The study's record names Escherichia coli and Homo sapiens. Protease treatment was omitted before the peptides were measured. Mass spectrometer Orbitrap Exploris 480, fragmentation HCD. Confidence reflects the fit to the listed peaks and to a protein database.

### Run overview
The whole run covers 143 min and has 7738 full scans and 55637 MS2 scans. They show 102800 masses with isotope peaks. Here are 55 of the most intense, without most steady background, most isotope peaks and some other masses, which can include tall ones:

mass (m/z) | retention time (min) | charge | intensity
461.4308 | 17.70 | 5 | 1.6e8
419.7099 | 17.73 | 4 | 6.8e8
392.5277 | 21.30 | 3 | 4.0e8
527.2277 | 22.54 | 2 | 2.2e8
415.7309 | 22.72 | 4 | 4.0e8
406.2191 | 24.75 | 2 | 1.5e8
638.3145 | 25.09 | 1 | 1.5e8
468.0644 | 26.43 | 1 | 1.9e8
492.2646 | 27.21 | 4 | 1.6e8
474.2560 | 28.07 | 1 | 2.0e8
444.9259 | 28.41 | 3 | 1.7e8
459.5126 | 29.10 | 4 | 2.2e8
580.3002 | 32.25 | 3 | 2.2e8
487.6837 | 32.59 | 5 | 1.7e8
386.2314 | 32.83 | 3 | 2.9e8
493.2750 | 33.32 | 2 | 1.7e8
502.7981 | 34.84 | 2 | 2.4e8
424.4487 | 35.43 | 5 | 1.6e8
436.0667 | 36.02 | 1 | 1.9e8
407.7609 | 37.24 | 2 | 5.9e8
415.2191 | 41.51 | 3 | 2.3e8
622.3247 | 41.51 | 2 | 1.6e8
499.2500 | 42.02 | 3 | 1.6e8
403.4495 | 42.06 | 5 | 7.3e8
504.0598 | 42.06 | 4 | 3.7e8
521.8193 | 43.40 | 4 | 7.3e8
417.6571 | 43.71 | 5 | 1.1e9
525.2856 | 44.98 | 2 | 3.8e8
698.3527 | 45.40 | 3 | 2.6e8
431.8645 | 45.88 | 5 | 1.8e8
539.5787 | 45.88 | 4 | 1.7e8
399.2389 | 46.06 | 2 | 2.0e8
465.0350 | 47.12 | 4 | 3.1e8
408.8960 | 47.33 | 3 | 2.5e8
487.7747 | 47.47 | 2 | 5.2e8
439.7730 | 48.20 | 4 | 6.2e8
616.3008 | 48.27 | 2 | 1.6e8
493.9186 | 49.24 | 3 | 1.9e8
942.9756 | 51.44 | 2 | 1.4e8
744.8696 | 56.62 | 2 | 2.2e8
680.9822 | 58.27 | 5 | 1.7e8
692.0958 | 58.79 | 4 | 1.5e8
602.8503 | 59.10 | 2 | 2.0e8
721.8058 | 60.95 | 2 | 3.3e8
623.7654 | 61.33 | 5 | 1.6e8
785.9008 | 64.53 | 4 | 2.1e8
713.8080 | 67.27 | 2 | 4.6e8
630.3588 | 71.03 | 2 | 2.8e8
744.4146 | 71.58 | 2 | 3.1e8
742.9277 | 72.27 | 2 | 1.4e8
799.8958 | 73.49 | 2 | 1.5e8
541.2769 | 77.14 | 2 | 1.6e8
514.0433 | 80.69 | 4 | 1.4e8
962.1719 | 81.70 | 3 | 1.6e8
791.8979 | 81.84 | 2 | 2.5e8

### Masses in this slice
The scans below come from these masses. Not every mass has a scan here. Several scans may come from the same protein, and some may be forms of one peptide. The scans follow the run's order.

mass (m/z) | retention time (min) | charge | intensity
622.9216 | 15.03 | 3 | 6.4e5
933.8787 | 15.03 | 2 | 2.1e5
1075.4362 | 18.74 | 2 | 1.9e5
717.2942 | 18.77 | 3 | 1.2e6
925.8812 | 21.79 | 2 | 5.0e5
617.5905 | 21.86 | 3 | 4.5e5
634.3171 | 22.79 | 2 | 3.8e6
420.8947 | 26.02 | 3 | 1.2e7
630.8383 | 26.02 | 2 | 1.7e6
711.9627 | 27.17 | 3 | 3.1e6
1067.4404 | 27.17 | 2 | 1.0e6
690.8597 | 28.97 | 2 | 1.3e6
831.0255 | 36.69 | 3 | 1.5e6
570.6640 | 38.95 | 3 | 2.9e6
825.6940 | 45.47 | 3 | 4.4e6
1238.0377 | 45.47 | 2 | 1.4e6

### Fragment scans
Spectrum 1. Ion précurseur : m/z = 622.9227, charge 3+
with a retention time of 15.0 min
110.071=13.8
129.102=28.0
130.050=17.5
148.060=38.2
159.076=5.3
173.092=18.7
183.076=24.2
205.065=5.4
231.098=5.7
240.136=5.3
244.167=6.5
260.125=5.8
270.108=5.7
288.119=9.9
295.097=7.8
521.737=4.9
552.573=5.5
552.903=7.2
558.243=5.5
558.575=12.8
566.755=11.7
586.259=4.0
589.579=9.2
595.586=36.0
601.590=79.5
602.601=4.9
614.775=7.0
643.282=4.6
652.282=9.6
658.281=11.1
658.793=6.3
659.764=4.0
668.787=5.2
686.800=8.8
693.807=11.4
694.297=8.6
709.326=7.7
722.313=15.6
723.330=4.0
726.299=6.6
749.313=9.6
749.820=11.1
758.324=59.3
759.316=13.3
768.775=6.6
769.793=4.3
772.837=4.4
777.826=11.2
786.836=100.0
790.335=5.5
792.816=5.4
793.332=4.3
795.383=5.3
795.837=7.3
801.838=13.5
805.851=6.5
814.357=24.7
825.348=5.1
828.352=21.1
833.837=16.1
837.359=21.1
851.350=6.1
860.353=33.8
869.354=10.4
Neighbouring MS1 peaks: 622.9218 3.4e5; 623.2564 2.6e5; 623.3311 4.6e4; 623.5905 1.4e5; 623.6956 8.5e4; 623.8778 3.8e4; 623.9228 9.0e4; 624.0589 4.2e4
Match: (+42.01)-SASQDSRSRDNGPDGM(+15.99)E [near certain, 99%]
Identified fragments: [(130.050, "b1+"), (148.060, "y1+"), (159.076, "internal-AS"), (173.092, "a2+"), (183.076, "b2-H2O+"), (205.065, "internal-GM(+15.99)"), (231.098, "y2-CH4SO+"), (260.125, "a3+"), (270.108, "b3-H2O+"), (288.119, "b3+"), (295.097, "y2+"), (558.243, "b10-NH3++"), (566.755, "b10++"), (601.590, "precursor-CH4SO+++"), (614.775, "b11-H2O++"), (643.282, "b12-H2O++"), (652.282, "b12++"), (659.764, "y12-H2O++"), (668.787, "y12++"), (694.297, "y13-CH4SO++"), (726.299, "y13++"), (749.313, "b14-H2O++"), (749.820, "b14-NH3++"), (758.324, "b14++"), (777.826, "b15-H2O++"), (786.836, "b15++"), (790.335, "y14++"), (801.838, "y15-CH4SO++"), (833.837, "y15++"), (837.359, "y16-CH4SO++"), (851.350, "b16-H2O++"), (860.353, "b16++"), (869.354, "y16++")]

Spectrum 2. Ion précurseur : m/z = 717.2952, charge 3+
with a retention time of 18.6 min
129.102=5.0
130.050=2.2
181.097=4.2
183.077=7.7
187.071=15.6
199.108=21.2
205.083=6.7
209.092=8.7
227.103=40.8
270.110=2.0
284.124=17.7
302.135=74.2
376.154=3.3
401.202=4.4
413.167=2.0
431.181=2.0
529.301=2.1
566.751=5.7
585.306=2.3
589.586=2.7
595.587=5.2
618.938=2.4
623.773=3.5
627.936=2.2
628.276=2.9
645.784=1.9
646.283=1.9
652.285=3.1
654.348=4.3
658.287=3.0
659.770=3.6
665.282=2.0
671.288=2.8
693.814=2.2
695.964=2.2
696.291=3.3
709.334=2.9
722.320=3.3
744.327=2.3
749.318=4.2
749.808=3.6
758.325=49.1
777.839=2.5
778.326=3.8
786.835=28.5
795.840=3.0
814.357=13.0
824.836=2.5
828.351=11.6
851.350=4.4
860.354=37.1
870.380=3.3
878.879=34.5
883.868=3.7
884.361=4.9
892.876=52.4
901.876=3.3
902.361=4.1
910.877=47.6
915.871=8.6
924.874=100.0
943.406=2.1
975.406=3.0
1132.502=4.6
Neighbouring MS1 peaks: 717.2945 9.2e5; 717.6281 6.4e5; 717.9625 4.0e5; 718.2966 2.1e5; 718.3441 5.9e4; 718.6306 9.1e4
Relative to scan 1, this peptide measures about 283.12 Da heavier. Recurring here: scan 1's b1+, b10++, b12++, b14++, b15++ and b16++. Moved by the same mass, divided by the ion's charge: scan 1's y1+ to 431.181 (y4+ here), y15++ to 975.406 (y18++ here).
Match: (+42.01)-SASQDSRSRDNGPDGM(+15.99)EPEG [near certain, 99%]
Identified fragments: [(130.050, "b1+"), (183.077, "b2-H2O+"), (187.071, "y2-H2O+"), (199.108, "internal-EP-CO"), (205.083, "y2+"), (209.092, "internal-EP-H2O"), (227.103, "internal-EP"), (270.110, "b3-H2O+"), (284.124, "y3-H2O+"), (302.135, "y3+"), (413.167, "y4-H2O+"), (431.181, "y4+"), (566.751, "b10++"), (623.773, "b11++"), (652.285, "b12++"), (695.964, "precursor-CH4SO+++"), (749.318, "b14-H2O++"), (749.808, "b14-NH3++"), (758.325, "b14++"), (778.326, "b15-NH3++"), (786.835, "b15++"), (851.350, "b16-H2O++"), (860.354, "b16++"), (915.871, "b17-H2O++"), (924.874, "b17++"), (943.406, "y18-CH4SO++"), (975.406, "y18++"), (1132.502, "b10+")]

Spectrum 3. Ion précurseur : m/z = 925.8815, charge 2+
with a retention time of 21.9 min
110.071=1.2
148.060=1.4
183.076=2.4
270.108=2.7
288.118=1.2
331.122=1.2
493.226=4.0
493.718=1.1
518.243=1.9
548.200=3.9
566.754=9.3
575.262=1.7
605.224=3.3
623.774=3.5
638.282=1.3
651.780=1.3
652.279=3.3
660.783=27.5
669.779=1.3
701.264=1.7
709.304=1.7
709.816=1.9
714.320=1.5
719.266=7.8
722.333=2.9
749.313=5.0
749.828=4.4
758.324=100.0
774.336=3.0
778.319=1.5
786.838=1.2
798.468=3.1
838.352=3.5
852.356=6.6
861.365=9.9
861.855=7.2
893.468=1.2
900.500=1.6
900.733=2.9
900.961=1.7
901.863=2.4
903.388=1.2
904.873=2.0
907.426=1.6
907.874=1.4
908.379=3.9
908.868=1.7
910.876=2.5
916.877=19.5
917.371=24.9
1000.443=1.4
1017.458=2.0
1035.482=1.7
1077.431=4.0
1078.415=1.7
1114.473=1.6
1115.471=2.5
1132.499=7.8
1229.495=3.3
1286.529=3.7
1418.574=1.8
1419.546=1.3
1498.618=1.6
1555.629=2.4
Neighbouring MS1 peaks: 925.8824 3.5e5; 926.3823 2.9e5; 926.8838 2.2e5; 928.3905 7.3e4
Against scan 1, the neutral mass is about 16.00 Da lighter. The peaks in common include that scan's b3+, b10++, b12++, b14++, b15++ and y1+. Shifted by that mass, divided by the ion's charge: that scan's b16++ to 852.356, y12++ to 660.783.
Match: (+42.01)-SASQDSRSRDNGPDGME [near certain, 99%]
Identified fragments: [(148.060, "y1+"), (183.076, "b2-H2O+"), (270.108, "b3-H2O+"), (288.118, "b3+"), (331.122, "internal-SQD"), (548.200, "y5+"), (566.754, "b10++"), (605.224, "y6+"), (623.774, "b11++"), (651.780, "y12-H2O++"), (652.279, "b12++"), (660.783, "y12++"), (719.266, "y7+"), (749.313, "b14-H2O++"), (758.324, "b14++"), (774.336, "b7+"), (778.319, "b15-NH3++"), (786.838, "b15++"), (852.356, "b16++"), (861.365, "b8+"), (916.877, "precursor-H2O++"), (917.371, "precursor-NH3++"), (1000.443, "b9-NH3+"), (1077.431, "y10+"), (1115.471, "b10-NH3+"), (1132.499, "b10+"), (1286.529, "b12-NH3+"), (1498.618, "b14-NH3+"), (1555.629, "b15-NH3+")]

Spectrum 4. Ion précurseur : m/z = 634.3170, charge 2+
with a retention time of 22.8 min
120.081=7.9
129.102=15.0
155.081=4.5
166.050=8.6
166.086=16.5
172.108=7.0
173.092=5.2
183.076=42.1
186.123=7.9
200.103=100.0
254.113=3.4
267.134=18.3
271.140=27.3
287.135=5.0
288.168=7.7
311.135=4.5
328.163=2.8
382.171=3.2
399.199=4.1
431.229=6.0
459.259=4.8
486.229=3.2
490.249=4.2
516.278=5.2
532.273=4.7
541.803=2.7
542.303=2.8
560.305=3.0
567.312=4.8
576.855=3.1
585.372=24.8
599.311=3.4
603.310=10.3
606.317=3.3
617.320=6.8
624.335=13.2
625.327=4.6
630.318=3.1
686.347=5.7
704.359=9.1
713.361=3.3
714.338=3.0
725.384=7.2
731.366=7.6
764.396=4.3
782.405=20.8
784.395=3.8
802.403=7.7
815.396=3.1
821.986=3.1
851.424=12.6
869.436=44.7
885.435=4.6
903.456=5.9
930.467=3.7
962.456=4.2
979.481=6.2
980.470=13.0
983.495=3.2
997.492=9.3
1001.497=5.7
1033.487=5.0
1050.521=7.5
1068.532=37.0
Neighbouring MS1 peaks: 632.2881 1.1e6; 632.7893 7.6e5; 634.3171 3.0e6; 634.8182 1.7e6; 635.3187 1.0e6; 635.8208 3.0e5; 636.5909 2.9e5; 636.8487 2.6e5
Match: AQAQSGTGKTATF [near certain, 99%]
Identified fragments: [(120.081, "immonium F"), (155.081, "internal-TA-H2O"), (166.086, "y1+"), (172.108, "a2+"), (173.092, "internal-TA"), (183.076, "b2-NH3+"), (186.123, "internal-GK"), (200.103, "b2+"), (254.113, "b3-NH3+"), (267.134, "y2+"), (271.140, "b3+"), (287.135, "internal-AQS"), (328.163, "internal-QAQ"), (382.171, "b4-NH3+"), (399.199, "b4+"), (486.229, "b5+"), (490.249, "y10-H2O++"), (567.312, "y5+"), (624.335, "y6+"), (725.384, "y7+"), (764.396, "y8-H2O+"), (782.405, "y8+"), (851.424, "y9-H2O+"), (869.436, "y9+"), (930.467, "b10+"), (979.481, "y10-H2O+"), (980.470, "y10-NH3+"), (983.495, "b11-H2O+"), (997.492, "y10+"), (1001.497, "b11+"), (1050.521, "y11-H2O+"), (1068.532, "y11+")]

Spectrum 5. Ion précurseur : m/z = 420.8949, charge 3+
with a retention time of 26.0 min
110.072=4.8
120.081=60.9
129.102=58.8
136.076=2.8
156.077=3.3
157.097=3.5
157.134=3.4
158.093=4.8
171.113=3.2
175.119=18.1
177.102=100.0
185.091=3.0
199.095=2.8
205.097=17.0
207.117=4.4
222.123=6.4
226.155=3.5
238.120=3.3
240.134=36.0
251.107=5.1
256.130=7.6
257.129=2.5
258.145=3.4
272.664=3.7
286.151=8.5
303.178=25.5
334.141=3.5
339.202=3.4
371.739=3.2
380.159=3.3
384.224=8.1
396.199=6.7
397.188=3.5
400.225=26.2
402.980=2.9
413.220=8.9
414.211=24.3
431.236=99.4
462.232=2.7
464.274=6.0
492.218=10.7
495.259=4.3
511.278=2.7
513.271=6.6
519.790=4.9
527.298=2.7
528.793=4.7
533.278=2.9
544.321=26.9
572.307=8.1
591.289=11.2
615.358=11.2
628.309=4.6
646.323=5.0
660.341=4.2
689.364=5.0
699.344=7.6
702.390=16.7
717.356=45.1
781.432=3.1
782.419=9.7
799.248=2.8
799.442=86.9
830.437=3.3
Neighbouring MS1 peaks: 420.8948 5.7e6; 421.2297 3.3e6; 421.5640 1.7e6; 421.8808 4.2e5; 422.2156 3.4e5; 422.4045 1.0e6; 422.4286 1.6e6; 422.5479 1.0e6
Match: GFEKPSAIQQR [near certain, 99%]
Identified fragments: [(120.081, "immonium F"), (157.097, "internal-PS-CO"), (158.093, "y1-NH3+"), (175.119, "y1+"), (177.102, "a2+"), (185.091, "internal-PS"), (205.097, "b2+"), (226.155, "internal-KP"), (238.120, "internal-PSA-H2O"), (240.134, "internal-EK-H2O"), (256.130, "internal-PSA"), (258.145, "internal-EK"), (272.664, "y4++"), (286.151, "y2-NH3+"), (303.178, "y2+"), (334.141, "b3+"), (384.224, "internal-KPSA"), (400.225, "y7++"), (414.211, "y3-NH3+"), (431.236, "y3+"), (462.232, "b4+"), (464.274, "y8++"), (519.790, "y9-H2O++"), (527.298, "y4-NH3+"), (528.793, "y9++"), (544.321, "y4+"), (615.358, "y5+"), (628.309, "b6-H2O+"), (646.323, "b6+"), (689.364, "a7+"), (699.344, "b7-H2O+"), (702.390, "y6+"), (717.356, "b7+"), (781.432, "y7-H2O+"), (782.419, "y7-NH3+"), (799.442, "y7+"), (830.437, "b8+")]

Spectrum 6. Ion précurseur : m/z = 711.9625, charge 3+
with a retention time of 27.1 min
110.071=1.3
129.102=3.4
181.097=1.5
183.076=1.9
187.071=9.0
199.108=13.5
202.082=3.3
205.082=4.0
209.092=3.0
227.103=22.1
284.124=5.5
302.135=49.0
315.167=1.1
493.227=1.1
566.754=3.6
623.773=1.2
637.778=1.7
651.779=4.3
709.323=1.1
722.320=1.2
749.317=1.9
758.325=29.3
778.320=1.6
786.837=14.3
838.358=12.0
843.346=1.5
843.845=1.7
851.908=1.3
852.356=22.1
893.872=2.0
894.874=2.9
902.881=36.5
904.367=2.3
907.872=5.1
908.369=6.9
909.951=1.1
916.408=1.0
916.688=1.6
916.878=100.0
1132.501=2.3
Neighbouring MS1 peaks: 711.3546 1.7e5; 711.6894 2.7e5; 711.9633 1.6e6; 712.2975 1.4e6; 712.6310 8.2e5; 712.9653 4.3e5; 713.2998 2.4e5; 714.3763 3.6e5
Compared with scan 2, the neutral mass is about 16.00 Da lighter. Shared peaks include scan 2's b10+, b10++, b11++, b14++, b15++, y2+ and y3+. Shifted by that mass, divided by the ion's charge: that scan's b16++ to 852.356, b17++ to 916.878.
Match: (+42.01)-SASQDSRSRDNGPDGMEPEG [very likely, 90%]
Identified fragments: [(183.076, "b2-H2O+"), (187.071, "y2-H2O+"), (199.108, "internal-EP-CO"), (205.082, "y2+"), (209.092, "internal-EP-H2O"), (227.103, "internal-EP"), (284.124, "y3-H2O+"), (302.135, "y3+"), (566.754, "b10++"), (623.773, "b11++"), (749.317, "b14-H2O++"), (758.325, "b14++"), (778.320, "b15-NH3++"), (786.837, "b15++"), (843.845, "b16-NH3++"), (852.356, "b16++"), (907.872, "b17-H2O++"), (908.369, "b17-NH3++"), (916.878, "b17++"), (1132.501, "b10+")]

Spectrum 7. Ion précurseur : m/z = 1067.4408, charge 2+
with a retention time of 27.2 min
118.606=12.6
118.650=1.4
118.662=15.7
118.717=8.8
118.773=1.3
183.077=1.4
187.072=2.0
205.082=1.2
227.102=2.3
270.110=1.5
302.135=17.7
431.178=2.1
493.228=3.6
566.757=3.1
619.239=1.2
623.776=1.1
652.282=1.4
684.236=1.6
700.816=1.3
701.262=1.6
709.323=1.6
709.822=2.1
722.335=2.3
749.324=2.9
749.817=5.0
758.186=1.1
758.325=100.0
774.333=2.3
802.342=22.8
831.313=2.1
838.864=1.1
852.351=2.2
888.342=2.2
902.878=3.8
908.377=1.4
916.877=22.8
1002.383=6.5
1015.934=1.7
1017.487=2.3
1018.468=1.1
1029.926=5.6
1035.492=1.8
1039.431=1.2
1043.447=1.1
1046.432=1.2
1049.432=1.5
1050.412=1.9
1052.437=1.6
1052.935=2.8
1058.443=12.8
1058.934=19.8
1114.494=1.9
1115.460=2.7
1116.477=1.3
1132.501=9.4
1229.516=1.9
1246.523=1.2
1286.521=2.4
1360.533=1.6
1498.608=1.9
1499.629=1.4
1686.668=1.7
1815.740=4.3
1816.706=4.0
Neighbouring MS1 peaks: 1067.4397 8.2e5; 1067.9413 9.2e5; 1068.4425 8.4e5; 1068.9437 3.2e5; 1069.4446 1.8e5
The same neutral mass as scan 6, at another charge and at about the same time. Shared peaks include scan 6's b10+, b10++, b11++, b14++, b16++, b17++, y2+ and y3+.
Match: (+42.01)-SASQDSRSRDNGPDGMEPEG [near certain, 99%]
Identified fragments: [(183.077, "b2-H2O+"), (187.072, "y2-H2O+"), (205.082, "y2+"), (227.102, "internal-EP"), (270.110, "b3-H2O+"), (302.135, "y3+"), (431.178, "y4+"), (566.757, "b10++"), (619.239, "y6+"), (623.776, "b11++"), (652.282, "b12++"), (700.816, "b13++"), (749.324, "b14-H2O++"), (749.817, "b14-NH3++"), (758.325, "b14++"), (774.333, "b7+"), (802.342, "y15++"), (831.313, "y8+"), (852.351, "b16++"), (888.342, "y9+"), (908.377, "b17-NH3++"), (916.877, "b17++"), (1002.383, "y10+"), (1017.487, "b9+"), (1029.926, "b19++"), (1058.443, "precursor-H2O++"), (1058.934, "precursor-NH3++"), (1114.494, "b10-H2O+"), (1115.460, "b10-NH3+"), (1132.501, "b10+"), (1229.516, "b11-NH3+"), (1246.523, "b11+"), (1286.521, "b12-NH3+"), (1360.533, "y13+"), (1498.608, "b14-NH3+"), (1499.629, "y14-NH3+"), (1686.668, "b16-NH3+"), (1815.740, "b17-NH3+")]

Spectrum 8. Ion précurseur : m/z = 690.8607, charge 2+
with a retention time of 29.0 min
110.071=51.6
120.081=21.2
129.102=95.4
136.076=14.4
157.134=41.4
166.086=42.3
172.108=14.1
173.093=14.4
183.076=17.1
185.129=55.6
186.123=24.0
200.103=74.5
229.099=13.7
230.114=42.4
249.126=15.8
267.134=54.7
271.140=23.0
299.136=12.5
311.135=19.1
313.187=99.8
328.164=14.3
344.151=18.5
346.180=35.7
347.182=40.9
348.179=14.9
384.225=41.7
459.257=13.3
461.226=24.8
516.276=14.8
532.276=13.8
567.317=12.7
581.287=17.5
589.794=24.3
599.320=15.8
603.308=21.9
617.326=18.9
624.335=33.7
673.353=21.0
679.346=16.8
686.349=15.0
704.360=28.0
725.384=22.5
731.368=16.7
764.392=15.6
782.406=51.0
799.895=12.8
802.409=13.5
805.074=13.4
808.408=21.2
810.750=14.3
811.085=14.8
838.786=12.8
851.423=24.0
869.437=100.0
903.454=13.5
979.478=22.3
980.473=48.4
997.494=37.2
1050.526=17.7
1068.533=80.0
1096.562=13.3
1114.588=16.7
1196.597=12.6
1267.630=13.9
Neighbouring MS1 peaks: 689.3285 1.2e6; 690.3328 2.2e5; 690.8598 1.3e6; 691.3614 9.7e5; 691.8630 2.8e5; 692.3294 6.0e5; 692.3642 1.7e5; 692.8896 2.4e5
Compared with scan 4, the neutral mass is about 113.09 Da heavier. Shared peaks include scan 4's y2+, y5+, y6+, y7+, y8+, y9+, y10+ and y11+. Shifted by that mass: scan 4's b2+ to 313.187 (b3+ here), b3+ to 384.225 (b4+ here), b5+ to 599.320 (b6+ here), b11+ to 1114.588 (b12+ here).
Match: IAQAQSGTGKTATF [near certain, 99%]
Identified fragments: [(120.081, "immonium F"), (157.134, "a2+"), (166.086, "y1+"), (172.108, "internal-AQ-CO"), (173.093, "internal-TA"), (185.129, "b2+"), (186.123, "internal-GK"), (200.103, "internal-AQ"), (249.126, "y2-H2O+"), (267.134, "y2+"), (271.140, "internal-AQA"), (313.187, "b3+"), (328.164, "internal-QAQ"), (384.225, "b4+"), (567.317, "y5+"), (589.794, "y12-H2O++"), (599.320, "b6+"), (624.335, "y6+"), (725.384, "y7+"), (764.392, "y8-H2O+"), (782.406, "y8+"), (851.423, "y9-H2O+"), (869.437, "y9+"), (979.478, "y10-H2O+"), (980.473, "y10-NH3+"), (997.494, "y10+"), (1050.526, "y11-H2O+"), (1068.533, "y11+"), (1114.588, "b12+"), (1196.597, "y12+"), (1267.630, "y13+")]

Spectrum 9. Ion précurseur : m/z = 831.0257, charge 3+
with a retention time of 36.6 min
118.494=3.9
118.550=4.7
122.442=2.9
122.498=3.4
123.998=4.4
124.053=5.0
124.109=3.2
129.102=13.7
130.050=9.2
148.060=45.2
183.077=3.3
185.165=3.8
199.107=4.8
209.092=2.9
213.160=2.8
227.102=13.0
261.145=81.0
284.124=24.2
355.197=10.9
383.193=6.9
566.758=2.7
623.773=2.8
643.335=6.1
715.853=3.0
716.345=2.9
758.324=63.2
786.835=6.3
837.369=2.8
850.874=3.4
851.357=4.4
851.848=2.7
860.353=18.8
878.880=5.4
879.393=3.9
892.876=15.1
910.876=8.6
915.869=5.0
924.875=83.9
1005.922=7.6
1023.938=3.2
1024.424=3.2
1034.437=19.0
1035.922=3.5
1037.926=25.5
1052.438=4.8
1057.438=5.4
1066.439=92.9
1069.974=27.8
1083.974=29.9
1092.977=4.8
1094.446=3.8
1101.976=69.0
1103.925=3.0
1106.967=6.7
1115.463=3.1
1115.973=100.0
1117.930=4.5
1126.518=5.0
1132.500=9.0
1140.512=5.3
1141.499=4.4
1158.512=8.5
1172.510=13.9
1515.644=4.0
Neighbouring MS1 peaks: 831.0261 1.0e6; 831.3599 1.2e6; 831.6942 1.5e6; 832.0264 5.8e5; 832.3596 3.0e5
Compared with scan 2, the neutral mass is about 341.19 Da heavier. Shared peaks include scan 2's b1+, b10+, b10++, b11++, b14++, b15++, b16++ and b17++. Shifted by that mass: that scan's y3+ to 643.335 (y6+ here).
Match: (+42.01)-SASQDSRSRDNGPDGM(+15.99)EPEGVIE [near certain, 98%]
Identified fragments: [(130.050, "b1+"), (148.060, "y1+"), (183.077, "b2-H2O+"), (185.165, "internal-VI-CO"), (199.107, "internal-EP-CO"), (209.092, "internal-EP-H2O"), (213.160, "internal-VI"), (227.102, "internal-EP"), (261.145, "y2+"), (284.124, "internal-PEG"), (383.193, "internal-PEGV"), (566.758, "b10++"), (623.773, "b11++"), (643.335, "y6+"), (758.324, "b14++"), (786.835, "b15++"), (851.848, "b16-NH3++"), (860.353, "b16++"), (915.869, "b17-H2O++"), (924.875, "b17++"), (1037.926, "b19++"), (1066.439, "b20++"), (1106.967, "b21-H2O++"), (1115.463, "b10-NH3+"), (1115.973, "b21++"), (1132.500, "b10+"), (1172.510, "b22++"), (1515.644, "b14+")]

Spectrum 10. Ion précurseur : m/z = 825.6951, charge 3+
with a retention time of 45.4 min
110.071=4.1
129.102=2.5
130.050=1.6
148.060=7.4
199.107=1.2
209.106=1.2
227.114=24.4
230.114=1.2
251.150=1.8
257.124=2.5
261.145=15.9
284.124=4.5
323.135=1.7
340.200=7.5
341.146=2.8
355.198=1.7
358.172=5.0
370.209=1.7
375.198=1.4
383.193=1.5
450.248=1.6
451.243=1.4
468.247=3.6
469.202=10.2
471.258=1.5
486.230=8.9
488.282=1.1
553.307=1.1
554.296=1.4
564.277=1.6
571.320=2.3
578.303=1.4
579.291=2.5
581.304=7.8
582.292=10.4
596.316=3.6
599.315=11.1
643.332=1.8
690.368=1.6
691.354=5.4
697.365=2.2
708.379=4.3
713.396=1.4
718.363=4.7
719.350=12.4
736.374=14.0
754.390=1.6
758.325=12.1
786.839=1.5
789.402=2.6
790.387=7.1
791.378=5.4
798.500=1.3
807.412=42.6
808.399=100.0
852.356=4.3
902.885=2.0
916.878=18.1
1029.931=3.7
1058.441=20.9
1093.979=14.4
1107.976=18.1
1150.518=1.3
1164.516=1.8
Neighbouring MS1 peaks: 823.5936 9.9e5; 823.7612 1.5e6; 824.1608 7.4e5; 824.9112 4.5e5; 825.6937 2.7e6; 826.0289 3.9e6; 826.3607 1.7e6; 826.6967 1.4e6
Compared with scan 9, the neutral mass is about 15.99 Da lighter. Shared peaks include scan 9's b1+, b14++, b15++, y1+, y2+ and y6+. Moved by the same mass, divided by the ion's charge: scan 9's b16++ to 852.356, b17++ to 916.878, b19++ to 1029.931, b20++ to 1058.441, b21++ to 1107.976.
Match: (+42.01)-SASQDSRSRDNGPDGMEPEGVIE [very likely, 90%]
Identified fragments: [(130.050, "b1+"), (148.060, "y1+"), (261.145, "y2+"), (284.124, "internal-PEG"), (383.193, "internal-PEGV"), (643.332, "y6+"), (758.325, "b14++"), (786.839, "b15++"), (852.356, "b16++"), (916.878, "b17++"), (1029.931, "b19++"), (1058.441, "b20++"), (1107.976, "b21++"), (1164.516, "b22++")]

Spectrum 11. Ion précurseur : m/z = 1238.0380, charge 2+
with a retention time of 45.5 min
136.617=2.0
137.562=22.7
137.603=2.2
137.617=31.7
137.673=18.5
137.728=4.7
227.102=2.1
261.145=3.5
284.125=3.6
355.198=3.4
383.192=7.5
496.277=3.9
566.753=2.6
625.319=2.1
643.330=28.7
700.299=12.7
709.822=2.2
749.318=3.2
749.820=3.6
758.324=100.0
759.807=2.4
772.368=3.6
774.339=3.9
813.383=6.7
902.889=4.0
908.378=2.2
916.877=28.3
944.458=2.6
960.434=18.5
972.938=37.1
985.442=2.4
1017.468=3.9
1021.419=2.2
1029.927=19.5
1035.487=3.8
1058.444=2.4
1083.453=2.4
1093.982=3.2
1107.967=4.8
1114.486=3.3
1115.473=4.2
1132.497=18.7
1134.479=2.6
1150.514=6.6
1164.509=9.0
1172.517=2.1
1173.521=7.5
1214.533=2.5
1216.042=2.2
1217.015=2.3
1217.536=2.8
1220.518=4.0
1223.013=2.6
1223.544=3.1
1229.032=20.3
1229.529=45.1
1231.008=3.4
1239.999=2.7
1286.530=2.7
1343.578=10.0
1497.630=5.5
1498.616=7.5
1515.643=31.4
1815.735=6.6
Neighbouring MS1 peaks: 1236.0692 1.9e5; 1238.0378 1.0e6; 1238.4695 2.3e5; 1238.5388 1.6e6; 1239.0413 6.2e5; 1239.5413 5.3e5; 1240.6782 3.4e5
Same neutral mass as scan 10, in a different charge state and at about the same time. The peaks in common include scan 10's b14++, b17++, b19++, b20++, b21++, b22++, y2+ and y6+.
Match: (+42.01)-SASQDSRSRDNGPDGMEPEGVIE [near certain, 99%]
Identified fragments: [(227.102, "internal-EP"), (261.145, "y2+"), (284.125, "internal-PEG"), (383.192, "internal-PEGV"), (496.277, "internal-PEGVI"), (625.319, "y6-H2O+"), (643.330, "y6+"), (749.318, "b14-H2O++"), (749.820, "b14-NH3++"), (758.324, "b14++"), (772.368, "y7+"), (774.339, "b7+"), (916.877, "b17++"), (960.434, "y9+"), (972.938, "y18++"), (1017.468, "b9+"), (1021.419, "b19-NH3++"), (1029.927, "b19++"), (1058.444, "b20++"), (1107.967, "b21++"), (1114.486, "b10-H2O+"), (1115.473, "b10-NH3+"), (1132.497, "b10+"), (1164.509, "b22++"), (1172.517, "y11+"), (1173.521, "y22++"), (1229.032, "precursor-H2O++"), (1229.529, "y12+"), (1286.530, "b12-NH3+"), (1343.578, "y13+"), (1497.630, "b14-H2O+"), (1498.616, "b14-NH3+"), (1515.643, "b14+"), (1815.735, "b17-NH3+")]

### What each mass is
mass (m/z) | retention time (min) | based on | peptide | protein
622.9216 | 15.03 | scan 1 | (+42.01)-SASQDSRSRDNGPDGM(+15.99)E | EIF4A1
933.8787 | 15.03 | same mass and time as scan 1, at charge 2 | (+42.01)-SASQDSRSRDNGPDGM(+15.99)E | EIF4A1
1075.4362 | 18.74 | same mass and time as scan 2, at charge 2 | (+42.01)-SASQDSRSRDNGPDGM(+15.99)EPEG | EIF4A1
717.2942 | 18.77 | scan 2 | (+42.01)-SASQDSRSRDNGPDGM(+15.99)EPEG | EIF4A1
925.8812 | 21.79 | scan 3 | (+42.01)-SASQDSRSRDNGPDGME | EIF4A1
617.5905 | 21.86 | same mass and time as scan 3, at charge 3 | (+42.01)-SASQDSRSRDNGPDGME | EIF4A1
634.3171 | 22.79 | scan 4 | AQAQSGTGKTATF | EIF4A1 (or a close relative)
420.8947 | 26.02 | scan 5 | GFEKPSAIQQR | EIF4A1 (or a close relative)
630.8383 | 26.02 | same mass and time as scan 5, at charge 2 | GFEKPSAIQQR | EIF4A1 (or a close relative)
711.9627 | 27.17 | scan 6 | (+42.01)-SASQDSRSRDNGPDGMEPEG | EIF4A1
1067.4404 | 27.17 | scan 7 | (+42.01)-SASQDSRSRDNGPDGMEPEG | EIF4A1
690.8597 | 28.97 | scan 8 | IAQAQSGTGKTATF | EIF4A1 (or a close relative)
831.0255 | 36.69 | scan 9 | (+42.01)-SASQDSRSRDNGPDGM(+15.99)EPEGVIE | EIF4A1
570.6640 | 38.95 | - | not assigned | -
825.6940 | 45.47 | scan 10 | (+42.01)-SASQDSRSRDNGPDGMEPEGVIE | EIF4A1
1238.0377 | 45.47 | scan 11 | (+42.01)-SASQDSRSRDNGPDGMEPEGVIE | EIF4A1

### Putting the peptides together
- Scans 1, 2, 3, 4, 5, 6, 7, 8, 9, 10 and 11: 6 peptides of Eukaryotic initiation factor 4A-I (EIF4A1, P60842). These scans cover residues 2-24, 51-61 and 73-86 of its 406 residues. 3 of the peptides could also come from a close relative.